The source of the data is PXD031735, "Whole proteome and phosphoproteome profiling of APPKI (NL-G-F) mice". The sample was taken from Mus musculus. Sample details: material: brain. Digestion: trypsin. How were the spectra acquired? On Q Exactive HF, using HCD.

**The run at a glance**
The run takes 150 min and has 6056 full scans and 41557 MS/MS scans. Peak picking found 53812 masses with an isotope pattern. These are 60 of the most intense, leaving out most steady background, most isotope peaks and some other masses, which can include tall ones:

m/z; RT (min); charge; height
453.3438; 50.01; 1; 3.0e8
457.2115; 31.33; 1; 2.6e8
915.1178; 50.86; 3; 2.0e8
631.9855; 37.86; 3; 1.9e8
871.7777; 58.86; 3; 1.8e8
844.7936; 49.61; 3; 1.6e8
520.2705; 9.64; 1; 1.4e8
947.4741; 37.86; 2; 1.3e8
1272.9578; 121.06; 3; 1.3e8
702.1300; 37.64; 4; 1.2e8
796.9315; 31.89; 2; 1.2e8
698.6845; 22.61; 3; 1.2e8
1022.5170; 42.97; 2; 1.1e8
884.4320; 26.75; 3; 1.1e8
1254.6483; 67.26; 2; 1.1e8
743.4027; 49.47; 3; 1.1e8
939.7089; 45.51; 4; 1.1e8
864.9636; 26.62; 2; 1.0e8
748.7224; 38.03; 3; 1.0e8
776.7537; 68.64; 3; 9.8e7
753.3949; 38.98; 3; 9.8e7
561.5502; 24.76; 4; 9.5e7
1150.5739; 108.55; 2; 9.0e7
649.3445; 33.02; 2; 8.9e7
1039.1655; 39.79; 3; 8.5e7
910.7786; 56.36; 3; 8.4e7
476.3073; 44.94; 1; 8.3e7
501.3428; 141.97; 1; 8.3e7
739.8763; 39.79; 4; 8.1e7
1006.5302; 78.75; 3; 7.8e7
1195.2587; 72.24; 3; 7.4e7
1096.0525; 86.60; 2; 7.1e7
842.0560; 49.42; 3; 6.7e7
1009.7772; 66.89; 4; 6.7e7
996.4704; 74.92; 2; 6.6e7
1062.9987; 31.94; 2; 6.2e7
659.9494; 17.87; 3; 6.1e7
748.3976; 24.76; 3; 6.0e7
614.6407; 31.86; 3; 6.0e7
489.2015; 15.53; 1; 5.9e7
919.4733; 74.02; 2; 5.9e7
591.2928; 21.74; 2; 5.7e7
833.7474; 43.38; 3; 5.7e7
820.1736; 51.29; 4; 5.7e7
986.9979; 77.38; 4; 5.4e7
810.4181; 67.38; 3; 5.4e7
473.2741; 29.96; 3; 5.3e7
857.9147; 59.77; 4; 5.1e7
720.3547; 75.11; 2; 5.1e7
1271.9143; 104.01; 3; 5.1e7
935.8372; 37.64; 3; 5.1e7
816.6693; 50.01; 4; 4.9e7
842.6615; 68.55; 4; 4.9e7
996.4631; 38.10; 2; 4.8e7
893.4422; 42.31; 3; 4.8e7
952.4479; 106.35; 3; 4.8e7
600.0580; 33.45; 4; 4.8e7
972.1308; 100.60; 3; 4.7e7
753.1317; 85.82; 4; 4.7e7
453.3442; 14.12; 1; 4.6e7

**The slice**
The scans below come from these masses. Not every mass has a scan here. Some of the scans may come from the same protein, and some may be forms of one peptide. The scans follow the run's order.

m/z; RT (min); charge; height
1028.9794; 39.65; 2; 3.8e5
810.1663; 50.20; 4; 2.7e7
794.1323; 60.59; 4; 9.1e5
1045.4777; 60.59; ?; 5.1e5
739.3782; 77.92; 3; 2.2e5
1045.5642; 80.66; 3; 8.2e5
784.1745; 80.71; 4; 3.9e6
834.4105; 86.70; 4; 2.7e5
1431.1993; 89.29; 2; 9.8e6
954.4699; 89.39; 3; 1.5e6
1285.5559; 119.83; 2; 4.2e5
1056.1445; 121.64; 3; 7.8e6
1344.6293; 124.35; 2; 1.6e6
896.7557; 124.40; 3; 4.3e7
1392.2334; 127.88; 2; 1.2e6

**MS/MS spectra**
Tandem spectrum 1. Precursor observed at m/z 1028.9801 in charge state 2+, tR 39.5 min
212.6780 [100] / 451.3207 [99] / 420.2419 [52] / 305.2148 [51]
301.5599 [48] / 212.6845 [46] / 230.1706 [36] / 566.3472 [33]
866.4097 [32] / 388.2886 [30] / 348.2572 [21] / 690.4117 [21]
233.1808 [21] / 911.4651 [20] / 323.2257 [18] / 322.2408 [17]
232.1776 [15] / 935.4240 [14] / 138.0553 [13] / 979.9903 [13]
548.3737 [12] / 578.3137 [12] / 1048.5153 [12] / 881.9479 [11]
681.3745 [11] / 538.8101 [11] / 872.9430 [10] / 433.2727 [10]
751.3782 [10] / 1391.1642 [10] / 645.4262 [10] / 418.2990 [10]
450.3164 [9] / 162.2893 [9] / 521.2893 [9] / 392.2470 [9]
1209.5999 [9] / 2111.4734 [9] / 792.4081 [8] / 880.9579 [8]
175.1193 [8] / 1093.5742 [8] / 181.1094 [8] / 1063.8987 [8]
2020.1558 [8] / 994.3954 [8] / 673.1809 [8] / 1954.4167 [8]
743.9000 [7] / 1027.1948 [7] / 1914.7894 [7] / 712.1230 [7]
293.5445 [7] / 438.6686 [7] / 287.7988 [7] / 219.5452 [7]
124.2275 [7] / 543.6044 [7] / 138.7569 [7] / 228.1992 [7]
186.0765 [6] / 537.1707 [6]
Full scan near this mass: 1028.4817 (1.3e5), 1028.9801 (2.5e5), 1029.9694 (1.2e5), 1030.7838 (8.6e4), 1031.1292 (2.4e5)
Peptide candidates:
1. [TMTpro]-DTTEDS[Phospho]ITEDDK[TMTpro], probability 0.99
Source protein: Overexpressed in colon carcinoma 1 protein homolog (P0C913)
Marked peaks: {"y1": 451.3207, "y2": 566.3472, "y3": 681.3745, "y5": 911.4651, "b1": 420.2419, "b2": 521.2893, "b4": 751.3782, "b5": 866.4097, "y4-H2O": 792.4081, "y7-H3PO4": 1093.5742, "b6-H3PO4": 935.4240, "b7-H3PO4": 1048.5153, "a1": 392.2470, "precursor-H3PO4^2": 979.9903, "whole tag": 305.2148}

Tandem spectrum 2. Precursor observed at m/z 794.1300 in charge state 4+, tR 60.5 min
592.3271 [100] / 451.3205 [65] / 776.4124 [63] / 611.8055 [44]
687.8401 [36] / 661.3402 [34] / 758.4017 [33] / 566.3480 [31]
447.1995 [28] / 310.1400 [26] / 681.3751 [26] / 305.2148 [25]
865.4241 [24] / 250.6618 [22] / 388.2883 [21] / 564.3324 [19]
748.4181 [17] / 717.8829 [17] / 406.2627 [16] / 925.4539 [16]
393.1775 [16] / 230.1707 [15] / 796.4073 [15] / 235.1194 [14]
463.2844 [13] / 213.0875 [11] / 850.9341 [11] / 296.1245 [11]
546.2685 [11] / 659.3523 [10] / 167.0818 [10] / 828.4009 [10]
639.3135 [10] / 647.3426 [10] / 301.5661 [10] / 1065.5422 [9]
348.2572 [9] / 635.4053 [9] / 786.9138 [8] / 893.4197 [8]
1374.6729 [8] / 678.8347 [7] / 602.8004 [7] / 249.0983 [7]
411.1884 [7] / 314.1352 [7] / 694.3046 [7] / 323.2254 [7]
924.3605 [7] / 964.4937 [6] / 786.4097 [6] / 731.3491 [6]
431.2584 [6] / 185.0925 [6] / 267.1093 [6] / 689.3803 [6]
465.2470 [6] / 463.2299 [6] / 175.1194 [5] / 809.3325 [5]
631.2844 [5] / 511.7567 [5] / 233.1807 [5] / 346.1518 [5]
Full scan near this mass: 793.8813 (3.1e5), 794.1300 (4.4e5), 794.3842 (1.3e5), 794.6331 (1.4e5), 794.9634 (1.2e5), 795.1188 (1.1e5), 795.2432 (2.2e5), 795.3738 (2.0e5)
Peptide candidates:
1. [TMTpro]-TGEPSPPHDVLHEPPDTVS[Phospho]DDDK[TMTpro] selected as M+1, probability 0.98
Source protein: RalA-binding protein 1 (Ralbp1, Q62172)
Marked peaks: {"y1": 451.3205, "y2": 566.3480, "y3": 681.3751, "y4": 796.4073, "b1": 406.2627, "b2": 463.2844, "b3": 592.3271, "b4": 689.3803, "b5": 776.4124, "b9^2": 611.8055, "b10^2": 661.3402, "b11^2": 717.8829, "b12^2": 786.4097, "b13^2": 850.9341, "y5-H3PO4": 865.4241, "y6-H3PO4": 964.4937, "y7-H3PO4": 1065.5422, "y9-H3PO4^2": 639.3135, "y10-H3PO4": 1374.6729, "y10-H3PO4^2": 687.8401, "b5-H2O": 758.4017, "b9-H2O^2": 602.8004, "a3": 564.3324, "a5": 748.4181, "PS-H2O internal": 167.0818, "PS internal": 185.0925, "PD internal": 213.0875, "PH internal": 235.1194, "HE-H2O internal": 249.0983, "HE internal": 267.1093, "EPS-H2O internal": 296.1245, "PPD internal": 310.1400, "EPS internal": 314.1352, "EPSP internal": 411.1884, "PPHD internal": 447.1995, "HDVL internal": 465.2470, "PPHDV internal": 546.2685, "PSPPHD internal": 631.2844, "PPHDVL internal": 659.3523, "whole tag": 305.2148, "b12^2+i": 786.9138}

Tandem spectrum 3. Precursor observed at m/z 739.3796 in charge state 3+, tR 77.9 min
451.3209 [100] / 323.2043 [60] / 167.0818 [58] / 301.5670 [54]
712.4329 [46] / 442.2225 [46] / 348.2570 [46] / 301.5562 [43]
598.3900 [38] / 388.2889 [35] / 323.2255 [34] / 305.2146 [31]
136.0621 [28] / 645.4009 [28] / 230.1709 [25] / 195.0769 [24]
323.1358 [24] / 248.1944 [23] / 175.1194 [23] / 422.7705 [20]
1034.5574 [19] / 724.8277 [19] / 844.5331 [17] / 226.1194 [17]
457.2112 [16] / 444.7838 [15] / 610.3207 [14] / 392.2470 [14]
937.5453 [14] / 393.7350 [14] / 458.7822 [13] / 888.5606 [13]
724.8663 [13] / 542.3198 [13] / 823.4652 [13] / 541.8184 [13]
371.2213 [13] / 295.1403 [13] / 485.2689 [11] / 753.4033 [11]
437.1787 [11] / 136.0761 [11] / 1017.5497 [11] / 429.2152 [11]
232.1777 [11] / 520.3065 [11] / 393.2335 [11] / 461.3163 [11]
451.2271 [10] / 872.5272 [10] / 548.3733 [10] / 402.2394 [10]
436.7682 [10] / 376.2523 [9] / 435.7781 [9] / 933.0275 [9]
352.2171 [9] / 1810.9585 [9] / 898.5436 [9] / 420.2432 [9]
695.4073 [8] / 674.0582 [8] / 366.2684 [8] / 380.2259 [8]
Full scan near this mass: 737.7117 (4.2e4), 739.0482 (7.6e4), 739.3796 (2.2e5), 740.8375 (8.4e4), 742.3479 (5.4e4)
Peptide candidates:
1. [TMTpro]-RTT[Phospho]GTLPS[Phospho]PQNFK[TMTpro] selected as M+1, probability 0.65
2. [TMTpro]-RT[Phospho]TGTLPS[Phospho]PQNFK[TMTpro] selected as M+1, probability 0.20
3. [TMTpro]-RTTGT[Phospho]LPS[Phospho]PQNFK[TMTpro] selected as M+1, probability 0.10
The peaks do not settle the modification site.
Source protein: MAGUK p55 subfamily member 3 (Mpp3, O88910)
Marked peaks (first sequence): {"y1": 451.3209, "y2": 598.3900, "y3": 712.4329, "y5": 937.5453, "b1": 461.3163, "b5^2": 451.2271, "y3-NH3": 695.4073, "y4-NH3": 823.4652, "b3-H3PO4": 645.4009, "b3-H3PO4^2": 323.2043, "b5-H3PO4^2": 402.2394, "b5-H2O^2": 442.2225, "b6-H3PO4^2": 458.7822, "whole tag": 305.2146}

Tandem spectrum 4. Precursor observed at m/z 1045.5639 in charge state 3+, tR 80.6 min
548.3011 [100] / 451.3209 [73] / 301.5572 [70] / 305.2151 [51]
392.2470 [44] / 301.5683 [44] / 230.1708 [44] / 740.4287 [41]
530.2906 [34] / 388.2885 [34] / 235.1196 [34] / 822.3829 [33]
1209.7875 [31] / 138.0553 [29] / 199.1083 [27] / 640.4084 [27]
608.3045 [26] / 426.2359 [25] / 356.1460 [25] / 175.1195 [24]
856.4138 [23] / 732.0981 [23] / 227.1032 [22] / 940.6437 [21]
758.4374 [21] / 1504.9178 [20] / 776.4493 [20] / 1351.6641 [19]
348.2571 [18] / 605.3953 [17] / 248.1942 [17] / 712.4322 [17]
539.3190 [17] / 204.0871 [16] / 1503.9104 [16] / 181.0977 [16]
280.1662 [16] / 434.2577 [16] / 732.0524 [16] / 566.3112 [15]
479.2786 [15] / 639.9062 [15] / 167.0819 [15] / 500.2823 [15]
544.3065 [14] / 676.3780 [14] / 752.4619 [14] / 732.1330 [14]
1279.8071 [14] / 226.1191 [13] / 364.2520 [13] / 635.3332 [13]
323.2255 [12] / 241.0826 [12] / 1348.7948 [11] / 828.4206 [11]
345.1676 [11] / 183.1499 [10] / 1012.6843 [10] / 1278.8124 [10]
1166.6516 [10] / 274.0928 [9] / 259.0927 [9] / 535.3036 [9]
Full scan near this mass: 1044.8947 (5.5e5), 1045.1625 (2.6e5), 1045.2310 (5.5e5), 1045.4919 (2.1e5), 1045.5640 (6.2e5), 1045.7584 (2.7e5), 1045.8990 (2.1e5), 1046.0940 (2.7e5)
Peptide candidates:
1. [TMTpro]-SSS[Phospho]PLPTVQLHPQS[Phospho]PTAGK[TMTpro]K[TMTpro] selected as M+2, probability 0.55
2. [TMTpro]-SSSPLPT[Phospho]VQLHPQS[Phospho]PTAGK[TMTpro]K[TMTpro] selected as M+2, probability 0.30
3. another sequence or form, probability 0.15
The peaks do not settle the modification site.
Source protein: Protocadherin 7 (Pcdh7, A0A0A6YY83)
Marked peaks (first sequence): {"y1": 451.3209, "y3": 940.6437, "y6": 1209.7875, "y6^2": 605.3953, "b1": 392.2470, "b2": 479.2786, "b5": 856.4138, "y7-H3PO4": 1278.8124, "y7-H3PO4^2": 639.9062, "y9-H3PO4": 1503.9104, "y9-H3PO4^2": 752.4619, "b3-H3PO4": 548.3011, "b5-H3PO4": 758.4374, "a1": 364.2520, "a5": 828.4206, "PTVQ internal": 426.2359, "PTVQL internal": 539.3190, "PTVQLH internal": 676.3780, "whole tag": 305.2151, "y7-H3PO4^2+i": 640.4084, "y7-H3PO4+i": 1279.8071, "y9-H3PO4+i": 1504.9178}

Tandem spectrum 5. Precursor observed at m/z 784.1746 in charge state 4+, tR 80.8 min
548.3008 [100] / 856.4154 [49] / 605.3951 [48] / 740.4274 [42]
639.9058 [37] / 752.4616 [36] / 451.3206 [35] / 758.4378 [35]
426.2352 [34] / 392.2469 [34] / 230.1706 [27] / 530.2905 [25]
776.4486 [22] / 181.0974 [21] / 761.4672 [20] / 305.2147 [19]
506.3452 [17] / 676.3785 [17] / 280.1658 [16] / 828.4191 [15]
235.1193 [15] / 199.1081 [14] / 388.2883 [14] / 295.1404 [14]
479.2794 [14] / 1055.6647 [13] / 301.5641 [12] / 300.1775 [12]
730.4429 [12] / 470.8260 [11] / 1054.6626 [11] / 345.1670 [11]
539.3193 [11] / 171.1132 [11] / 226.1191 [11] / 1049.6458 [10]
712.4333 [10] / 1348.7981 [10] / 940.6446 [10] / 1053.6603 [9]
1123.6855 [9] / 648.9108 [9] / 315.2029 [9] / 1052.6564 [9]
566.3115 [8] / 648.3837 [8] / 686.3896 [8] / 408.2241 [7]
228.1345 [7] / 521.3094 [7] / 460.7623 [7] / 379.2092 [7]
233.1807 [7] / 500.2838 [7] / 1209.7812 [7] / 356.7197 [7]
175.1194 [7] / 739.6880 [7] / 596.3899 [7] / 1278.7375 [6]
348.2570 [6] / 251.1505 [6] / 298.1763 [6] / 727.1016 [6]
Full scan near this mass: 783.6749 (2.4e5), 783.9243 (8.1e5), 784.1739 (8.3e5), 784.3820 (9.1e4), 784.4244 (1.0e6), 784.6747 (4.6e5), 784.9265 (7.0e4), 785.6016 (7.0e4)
Peptide candidates:
1. [TMTpro]-SSS[Phospho]PLPTVQLHPQS[Phospho]PTAGK[TMTpro]K[TMTpro] selected as M+1, probability 0.65
2. [TMTpro]-SSS[Phospho]PLPT[Phospho]VQLHPQSPTAGK[TMTpro]K[TMTpro] selected as M+1, probability 0.30
The peaks do not settle the modification site.
Source protein: Protocadherin 7 (Pcdh7, A0A0A6YY83)
Marked peaks (first sequence): {"y1": 451.3206, "y3": 940.6446, "y3^2": 470.8260, "y4^2": 506.3452, "y6": 1209.7812, "y6^2": 605.3951, "b1": 392.2469, "b2": 479.2794, "b5": 856.4154, "y6-H2O^2": 596.3899, "y7-H3PO4^2": 639.9058, "y9-H3PO4^2": 752.4616, "b3-H3PO4": 548.3008, "b5-H3PO4": 758.4378, "a5": 828.4191, "PT-CO internal": 171.1132, "PT-H2O internal": 181.0974, "PT internal": 199.1081, "PQ internal": 226.1191, "VQ internal": 228.1345, "HP internal": 235.1193, "LH internal": 251.1505, "PTV-H2O internal": 280.1658, "PTV internal": 298.1763, "QLH internal": 379.2092, "PTVQ internal": 426.2352, "PTVQL internal": 539.3193, "PTVQLH internal": 676.3785, "whole tag": 305.2147}

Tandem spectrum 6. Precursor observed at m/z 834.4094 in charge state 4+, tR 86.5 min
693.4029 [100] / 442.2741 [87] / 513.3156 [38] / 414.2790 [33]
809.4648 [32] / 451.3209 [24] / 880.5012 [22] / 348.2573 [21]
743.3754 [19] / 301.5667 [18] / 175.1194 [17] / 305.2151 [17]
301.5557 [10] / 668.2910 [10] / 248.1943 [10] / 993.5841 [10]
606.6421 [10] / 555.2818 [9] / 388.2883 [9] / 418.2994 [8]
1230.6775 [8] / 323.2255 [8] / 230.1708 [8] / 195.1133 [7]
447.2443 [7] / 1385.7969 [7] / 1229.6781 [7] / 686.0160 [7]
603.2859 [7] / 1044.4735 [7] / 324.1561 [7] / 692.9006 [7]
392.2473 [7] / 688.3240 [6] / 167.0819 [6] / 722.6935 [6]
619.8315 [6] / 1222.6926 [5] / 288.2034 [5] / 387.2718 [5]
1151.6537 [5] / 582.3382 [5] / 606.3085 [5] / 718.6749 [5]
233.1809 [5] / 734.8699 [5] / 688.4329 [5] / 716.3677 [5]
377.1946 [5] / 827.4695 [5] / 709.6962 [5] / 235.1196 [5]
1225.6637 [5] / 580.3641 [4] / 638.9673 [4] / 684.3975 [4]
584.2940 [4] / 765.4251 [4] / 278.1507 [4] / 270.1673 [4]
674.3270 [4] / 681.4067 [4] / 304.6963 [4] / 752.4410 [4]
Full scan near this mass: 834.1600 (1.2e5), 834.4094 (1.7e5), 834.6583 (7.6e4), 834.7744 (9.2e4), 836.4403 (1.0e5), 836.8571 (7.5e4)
Peptide candidates:
1. [TMTpro]-HPPEQTNGVHT[Phospho]PPHVASALAGAVS[Phospho]PGALR selected as M+2, probability 0.75
2. [TMTpro]-HPPEQT[Phospho]NGVHTPPHVASALAGAVS[Phospho]PGALR selected as M+2, probability 0.10
3. another sequence or form, probability 0.15
The peaks do not settle the modification site.
Source protein: F-box only protein 42 (Fbxo42, Q6PDJ6)
Marked peaks (first sequence): {"y1": 175.1194, "y2": 288.2034, "y5": 513.3156, "b1": 442.2741, "b2^2": 270.1673, "b4": 765.4251, "b5^2": 447.2443, "y6-H3PO4": 582.3382, "y7-H3PO4": 681.4067, "y8-H3PO4": 752.4410, "y9-H3PO4": 809.4648, "y10-H3PO4": 880.5012, "y11-H3PO4": 993.5841, "y13-H3PO4": 1151.6537, "y14-H3PO4": 1222.6926, "a1": 414.2790, "PPE internal": 324.1561, "whole tag": 305.2151}

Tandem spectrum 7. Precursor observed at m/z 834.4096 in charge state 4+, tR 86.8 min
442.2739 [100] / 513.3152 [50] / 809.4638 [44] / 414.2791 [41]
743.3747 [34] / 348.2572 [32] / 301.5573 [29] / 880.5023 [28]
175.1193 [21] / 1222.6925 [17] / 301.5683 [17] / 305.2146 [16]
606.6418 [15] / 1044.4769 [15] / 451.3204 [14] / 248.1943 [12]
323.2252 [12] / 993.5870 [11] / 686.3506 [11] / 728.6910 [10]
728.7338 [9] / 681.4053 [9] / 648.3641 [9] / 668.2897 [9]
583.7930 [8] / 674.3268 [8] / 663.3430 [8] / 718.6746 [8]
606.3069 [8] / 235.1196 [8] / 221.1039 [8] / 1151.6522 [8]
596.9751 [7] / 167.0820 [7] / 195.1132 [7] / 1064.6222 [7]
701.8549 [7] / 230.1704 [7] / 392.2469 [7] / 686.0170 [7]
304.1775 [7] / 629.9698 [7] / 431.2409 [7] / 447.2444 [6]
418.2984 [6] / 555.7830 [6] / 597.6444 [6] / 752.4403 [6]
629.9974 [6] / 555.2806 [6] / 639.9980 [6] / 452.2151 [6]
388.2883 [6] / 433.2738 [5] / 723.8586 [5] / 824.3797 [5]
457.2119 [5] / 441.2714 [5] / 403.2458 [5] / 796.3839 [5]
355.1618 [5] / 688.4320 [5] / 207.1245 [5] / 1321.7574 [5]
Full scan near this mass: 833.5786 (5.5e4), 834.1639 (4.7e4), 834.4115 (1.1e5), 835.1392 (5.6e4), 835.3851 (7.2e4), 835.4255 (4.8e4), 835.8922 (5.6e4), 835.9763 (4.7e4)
Peptide candidates:
1. [TMTpro]-HPPEQT[Phospho]N[Deamidated]GVHTPPHVASALAGAVS[Phospho]PGALR selected as M+1, probability 0.85
2. another sequence or form, probability 0.15
Source protein: F-box only protein 42 (Fbxo42, Q6PDJ6)
Marked peaks: {"y1": 175.1193, "y5": 513.3152, "b1": 442.2739, "b5^2": 447.2444, "y7-H3PO4": 681.4053, "y8-H3PO4": 752.4403, "y9-H3PO4": 809.4638, "y10-H3PO4": 880.5023, "y11-H3PO4": 993.5870, "y12-H3PO4": 1064.6222, "y13-H3PO4": 1151.6522, "y14-H3PO4": 1222.6925, "y15-H3PO4": 1321.7574, "y15-NH3^2": 701.8549, "b11-H3PO4^2": 743.3747, "a1": 414.2791, "PP internal": 195.1132, "PH-CO internal": 207.1245, "PH internal": 235.1196, "PEQ internal": 355.1618, "PPHV internal": 431.2409, "PPEQ internal": 452.2151, "whole tag": 305.2146}

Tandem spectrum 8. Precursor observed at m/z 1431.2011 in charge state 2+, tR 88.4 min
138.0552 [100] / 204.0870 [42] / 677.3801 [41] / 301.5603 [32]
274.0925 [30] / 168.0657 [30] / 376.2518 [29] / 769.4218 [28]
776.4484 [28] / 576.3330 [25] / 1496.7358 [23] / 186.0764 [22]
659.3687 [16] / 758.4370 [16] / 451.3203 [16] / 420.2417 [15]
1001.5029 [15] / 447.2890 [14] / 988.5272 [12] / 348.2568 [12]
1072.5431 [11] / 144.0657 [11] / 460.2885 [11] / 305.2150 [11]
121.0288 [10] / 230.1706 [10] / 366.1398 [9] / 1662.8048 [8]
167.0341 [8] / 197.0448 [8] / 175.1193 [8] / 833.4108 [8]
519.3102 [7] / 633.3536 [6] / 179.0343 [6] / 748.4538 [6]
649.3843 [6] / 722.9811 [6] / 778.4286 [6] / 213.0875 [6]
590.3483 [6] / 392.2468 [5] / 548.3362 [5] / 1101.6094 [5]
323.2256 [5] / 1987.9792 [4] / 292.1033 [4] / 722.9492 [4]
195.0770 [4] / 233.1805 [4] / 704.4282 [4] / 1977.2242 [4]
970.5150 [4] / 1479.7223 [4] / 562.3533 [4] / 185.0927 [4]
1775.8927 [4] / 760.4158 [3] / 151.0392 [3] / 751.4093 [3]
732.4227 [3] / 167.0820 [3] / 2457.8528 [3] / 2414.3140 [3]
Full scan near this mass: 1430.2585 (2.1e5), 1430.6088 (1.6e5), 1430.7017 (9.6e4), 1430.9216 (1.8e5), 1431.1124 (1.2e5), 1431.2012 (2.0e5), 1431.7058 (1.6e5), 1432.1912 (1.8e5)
Peptide candidates:
1. [TMTpro]-AAETVPDLPS[Phospho]PPTEAPAPASNTSTR, probability 0.99
Source protein: TOM1-like protein 2 (Tom1l2, Q5SRX1)
Marked peaks: {"y1": 175.1193, "y8": 833.4108, "y10": 1001.5029, "y11": 1072.5431, "y15": 1496.7358, "b1": 376.2518, "b2": 447.2890, "b3": 576.3330, "b4": 677.3801, "b5": 776.4484, "b7": 988.5272, "b8": 1101.6094, "y15-NH3": 1479.7223, "y17-H3PO4": 1662.8048, "y18-H3PO4": 1775.8927, "y20-H3PO4": 1987.9792, "b4-H2O": 659.3687, "b5-H2O": 758.4370, "b7-H2O": 970.5150, "a1": 348.2568, "a3": 548.3362, "a4": 649.3843, "a5": 748.4538, "whole tag": 305.2150}

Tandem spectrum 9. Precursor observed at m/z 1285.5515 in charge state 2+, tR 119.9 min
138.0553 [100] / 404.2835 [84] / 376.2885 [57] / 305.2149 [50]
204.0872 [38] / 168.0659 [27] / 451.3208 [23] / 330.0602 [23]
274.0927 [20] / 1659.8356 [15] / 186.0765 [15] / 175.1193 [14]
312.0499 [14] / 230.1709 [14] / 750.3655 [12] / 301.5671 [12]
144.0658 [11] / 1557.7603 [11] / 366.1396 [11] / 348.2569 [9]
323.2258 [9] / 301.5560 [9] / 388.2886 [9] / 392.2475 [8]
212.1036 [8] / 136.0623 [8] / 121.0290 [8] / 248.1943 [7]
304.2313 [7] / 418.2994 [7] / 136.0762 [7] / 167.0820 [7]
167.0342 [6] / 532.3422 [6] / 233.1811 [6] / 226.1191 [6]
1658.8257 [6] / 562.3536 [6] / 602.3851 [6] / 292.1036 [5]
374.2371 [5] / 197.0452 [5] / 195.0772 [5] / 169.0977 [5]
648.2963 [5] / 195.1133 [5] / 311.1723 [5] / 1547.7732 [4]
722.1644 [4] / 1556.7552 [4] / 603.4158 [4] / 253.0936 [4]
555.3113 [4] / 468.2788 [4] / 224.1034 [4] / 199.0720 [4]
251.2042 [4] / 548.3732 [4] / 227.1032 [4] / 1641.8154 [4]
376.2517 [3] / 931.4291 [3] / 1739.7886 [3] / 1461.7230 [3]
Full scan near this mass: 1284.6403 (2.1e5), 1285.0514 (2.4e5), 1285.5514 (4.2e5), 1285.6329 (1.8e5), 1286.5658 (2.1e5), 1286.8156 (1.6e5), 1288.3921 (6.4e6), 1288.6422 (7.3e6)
Peptide candidates: not identified

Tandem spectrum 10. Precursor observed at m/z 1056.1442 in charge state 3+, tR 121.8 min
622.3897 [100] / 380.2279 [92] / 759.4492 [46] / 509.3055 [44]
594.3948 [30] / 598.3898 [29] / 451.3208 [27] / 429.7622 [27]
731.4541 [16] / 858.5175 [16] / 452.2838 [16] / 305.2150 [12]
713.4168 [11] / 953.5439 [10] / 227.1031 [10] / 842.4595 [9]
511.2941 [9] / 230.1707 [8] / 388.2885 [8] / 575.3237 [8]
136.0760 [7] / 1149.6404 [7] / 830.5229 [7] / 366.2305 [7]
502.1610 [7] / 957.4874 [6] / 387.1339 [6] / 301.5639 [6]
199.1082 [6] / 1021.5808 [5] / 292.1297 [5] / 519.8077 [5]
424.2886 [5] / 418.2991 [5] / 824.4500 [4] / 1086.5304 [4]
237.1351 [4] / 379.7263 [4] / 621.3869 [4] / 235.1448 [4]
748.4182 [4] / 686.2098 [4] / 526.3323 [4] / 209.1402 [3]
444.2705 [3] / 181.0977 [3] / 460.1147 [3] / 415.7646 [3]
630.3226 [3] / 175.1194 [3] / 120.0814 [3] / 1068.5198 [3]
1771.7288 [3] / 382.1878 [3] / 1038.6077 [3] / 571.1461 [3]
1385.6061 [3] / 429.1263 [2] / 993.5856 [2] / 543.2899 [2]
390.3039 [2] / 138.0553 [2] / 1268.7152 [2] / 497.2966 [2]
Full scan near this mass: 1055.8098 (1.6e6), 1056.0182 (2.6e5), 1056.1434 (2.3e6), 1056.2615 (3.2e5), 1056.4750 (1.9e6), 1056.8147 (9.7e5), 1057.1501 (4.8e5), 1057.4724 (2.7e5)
Peptide candidates:
1. [+304.2071]-FGIHVYQFPEC[+58.0055]DS[+79.9663]DEDEDFK[+304.2071], probability 0.90
Source protein: Septin-5 (Septin5, Q9Z2Q6)
Marked peaks: {"y1": 451.3208, "y2": 598.3898, "y3": 713.4168, "y4": 842.4595, "y5": 957.4874, "y6": 1086.5304, "b1": 452.2838, "b2": 509.3055, "b3": 622.3897, "b4": 759.4492, "b4^2": 380.2279, "b5": 858.5175, "b5^2": 429.7622, "b6": 1021.5808, "b6^2": 511.2941, "b7": 1149.6404, "b7^2": 575.3237, "y4-H2O": 824.4500, "y6-H2O": 1068.5198, "y9-H3PO4": 1385.6061, "a1": 424.2886, "a3": 594.3948, "a4": 731.4541, "a5": 830.5229, "a6": 993.5856, "PE-CO internal": 199.1082, "HV-CO internal": 209.1402, "PE internal": 227.1031, "HV internal": 237.1351, "YQ internal": 292.1297, "Imm-F": 120.0814, "Imm-Y": 136.0760, "whole tag": 305.2150}

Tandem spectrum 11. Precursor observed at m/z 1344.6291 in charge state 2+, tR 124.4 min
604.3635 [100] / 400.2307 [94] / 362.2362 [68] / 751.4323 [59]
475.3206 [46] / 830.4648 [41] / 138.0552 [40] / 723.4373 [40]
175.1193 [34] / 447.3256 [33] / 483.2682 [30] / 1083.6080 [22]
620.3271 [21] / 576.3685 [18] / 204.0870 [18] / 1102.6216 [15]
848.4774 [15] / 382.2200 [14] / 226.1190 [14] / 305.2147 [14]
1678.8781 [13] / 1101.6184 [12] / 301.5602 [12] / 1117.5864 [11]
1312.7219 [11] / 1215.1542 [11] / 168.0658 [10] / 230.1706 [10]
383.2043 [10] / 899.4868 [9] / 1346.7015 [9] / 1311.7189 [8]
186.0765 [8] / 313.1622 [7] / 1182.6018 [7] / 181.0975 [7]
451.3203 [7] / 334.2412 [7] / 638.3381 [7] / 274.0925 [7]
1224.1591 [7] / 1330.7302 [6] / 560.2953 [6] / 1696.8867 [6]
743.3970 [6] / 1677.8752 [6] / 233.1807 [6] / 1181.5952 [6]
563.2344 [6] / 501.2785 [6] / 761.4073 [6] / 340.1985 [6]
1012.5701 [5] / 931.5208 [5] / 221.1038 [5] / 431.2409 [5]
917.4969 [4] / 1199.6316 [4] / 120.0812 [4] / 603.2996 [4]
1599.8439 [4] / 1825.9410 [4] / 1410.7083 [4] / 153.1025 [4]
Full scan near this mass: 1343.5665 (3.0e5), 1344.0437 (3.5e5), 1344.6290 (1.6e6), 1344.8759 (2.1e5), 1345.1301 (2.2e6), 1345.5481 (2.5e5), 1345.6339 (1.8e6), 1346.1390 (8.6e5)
Peptide candidates:
1. [TMTpro]-GIEFPM[Oxidation]ADLDALS[Phospho]PIHT[Phospho]PQR, probability 0.99
Source protein: TOM1-like protein 2 (Tom1l2, Q5SRX1)
Marked peaks: {"y1": 175.1193, "y3": 400.2307, "b1": 362.2362, "b2": 475.3206, "b3": 604.3635, "b4": 751.4323, "b5": 848.4774, "b8": 1181.5952, "y3-H2O": 382.2200, "y3-NH3": 383.2043, "y4-H3PO4": 483.2682, "y4-H2O": 563.2344, "y5-H3PO4": 620.3271, "b6-CH4SO": 931.5208, "b8-CH4SO": 1117.5864, "a1": 334.2412, "a2": 447.3256, "a3": 576.3685, "a4": 723.4373, "PQ internal": 226.1190, "Imm-F": 120.0812, "whole tag": 305.2147, "b8+i": 1182.6018}

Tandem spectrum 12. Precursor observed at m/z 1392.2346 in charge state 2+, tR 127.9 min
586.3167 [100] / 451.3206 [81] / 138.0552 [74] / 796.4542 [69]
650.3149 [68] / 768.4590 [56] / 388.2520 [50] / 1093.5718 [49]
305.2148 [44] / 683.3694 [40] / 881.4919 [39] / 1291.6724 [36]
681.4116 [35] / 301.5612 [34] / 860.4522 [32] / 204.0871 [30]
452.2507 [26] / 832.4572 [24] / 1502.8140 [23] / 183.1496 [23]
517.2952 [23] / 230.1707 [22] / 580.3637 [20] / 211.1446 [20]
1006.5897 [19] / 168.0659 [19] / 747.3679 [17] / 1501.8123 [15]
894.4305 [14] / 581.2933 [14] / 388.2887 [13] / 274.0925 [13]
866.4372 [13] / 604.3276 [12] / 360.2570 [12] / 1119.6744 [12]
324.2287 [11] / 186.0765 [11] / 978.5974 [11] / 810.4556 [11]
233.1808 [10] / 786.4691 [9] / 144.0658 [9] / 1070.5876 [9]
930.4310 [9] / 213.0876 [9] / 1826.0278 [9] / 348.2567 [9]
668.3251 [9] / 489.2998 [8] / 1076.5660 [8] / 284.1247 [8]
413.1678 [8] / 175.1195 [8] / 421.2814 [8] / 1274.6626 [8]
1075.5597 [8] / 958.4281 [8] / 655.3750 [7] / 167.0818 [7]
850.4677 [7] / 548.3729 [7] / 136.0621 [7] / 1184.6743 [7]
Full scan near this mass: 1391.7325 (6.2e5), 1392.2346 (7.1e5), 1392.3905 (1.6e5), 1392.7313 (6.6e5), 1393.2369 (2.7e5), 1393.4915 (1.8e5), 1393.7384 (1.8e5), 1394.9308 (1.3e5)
Peptide candidates:
1. [TMTpro]-M[Oxidation]ES[Phospho]PIPILPLPTPDAETEK[TMTpro] selected as M+1, probability 0.99
Source protein: Septin-5 (Septin5, Q9Z2Q6)
Marked peaks: {"y1": 451.3206, "y2": 580.3637, "y3": 681.4116, "y4": 810.4556, "y5": 881.4919, "y7": 1093.5718, "y9": 1291.6724, "y11": 1501.8123, "b1": 452.2507, "b2": 581.2933, "b5": 958.4281, "y7-H2O": 1075.5597, "b2-CH4SO": 517.2952, "b3-H3PO4": 650.3149, "b4-H3PO4": 747.3679, "b5-H3PO4": 860.4522, "b5-CH4SO": 894.4305, "b7-H3PO4": 1070.5876, "a5": 930.4310, "PDA internal": 284.1247, "IPI internal": 324.2287, "PDAE internal": 413.1678, "PIPI internal": 421.2814, "whole tag": 305.2148, "y7-H2O+i": 1076.5660, "y11+i": 1502.8140}

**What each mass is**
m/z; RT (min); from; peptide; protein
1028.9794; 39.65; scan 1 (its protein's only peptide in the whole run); [TMTpro]-DTTEDS[Phospho]ITEDDK[TMTpro]; Overexpressed in colon carcinoma 1 protein homolog (P0C913) (rests on one peptide)
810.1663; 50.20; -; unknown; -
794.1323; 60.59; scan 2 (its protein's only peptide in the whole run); [TMTpro]-TGEPSPPHDVLHEPPDTVS[Phospho]DDDK[TMTpro] selected as M+1; Ralbp1 (rests on one peptide)
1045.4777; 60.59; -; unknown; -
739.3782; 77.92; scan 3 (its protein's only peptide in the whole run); [TMTpro]-RTT[Phospho]GTLPS[Phospho]PQNFK[TMTpro] selected as M+1 (site uncertain); Mpp3 (rests on one peptide)
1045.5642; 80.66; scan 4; [TMTpro]-SSS[Phospho]PLPTVQLHPQS[Phospho]PTAGK[TMTpro]K[TMTpro] selected as M+2 (site uncertain); Pcdh7
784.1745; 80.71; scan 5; [TMTpro]-SSS[Phospho]PLPTVQLHPQS[Phospho]PTAGK[TMTpro]K[TMTpro] selected as M+1 (site uncertain); Pcdh7
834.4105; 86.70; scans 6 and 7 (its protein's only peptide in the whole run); [TMTpro]-HPPEQT[Phospho]N[Deamidated]GVHTPPHVASALAGAVS[Phospho]PGALR selected as M+1; Fbxo42 (rests on one peptide)
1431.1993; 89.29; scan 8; [TMTpro]-AAETVPDLPS[Phospho]PPTEAPAPASNTSTR; Tom1l2
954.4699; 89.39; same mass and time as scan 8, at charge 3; [TMTpro]-AAETVPDLPS[Phospho]PPTEAPAPASNTSTR; Tom1l2
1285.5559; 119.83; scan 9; unknown; -
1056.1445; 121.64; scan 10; [+304.2071]-FGIHVYQFPEC[+58.0055]DS[+79.9663]DEDEDFK[+304.2071]; Septin5
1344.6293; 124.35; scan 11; [TMTpro]-GIEFPM[Oxidation]ADLDALS[Phospho]PIHT[Phospho]PQR; Tom1l2
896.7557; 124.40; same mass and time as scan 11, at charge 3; [TMTpro]-GIEFPM[Oxidation]ADLDALS[Phospho]PIHT[Phospho]PQR; Tom1l2
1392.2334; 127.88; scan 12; [TMTpro]-M[Oxidation]ES[Phospho]PIPILPLPTPDAETEK[TMTpro] selected as M+1; Septin5

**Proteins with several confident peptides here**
- Scans 8 and 11: 2 peptides of TOM1-like protein 2 (Tom1l2, Q5SRX1). These scans cover residues 148-167 and 470-494 of its 507 residues.
- Scans 10 and 12: 2 peptides of Septin-5 (Septin5, Q9Z2Q6). These scans cover residues 213-232 and 325-343 of its 369 residues.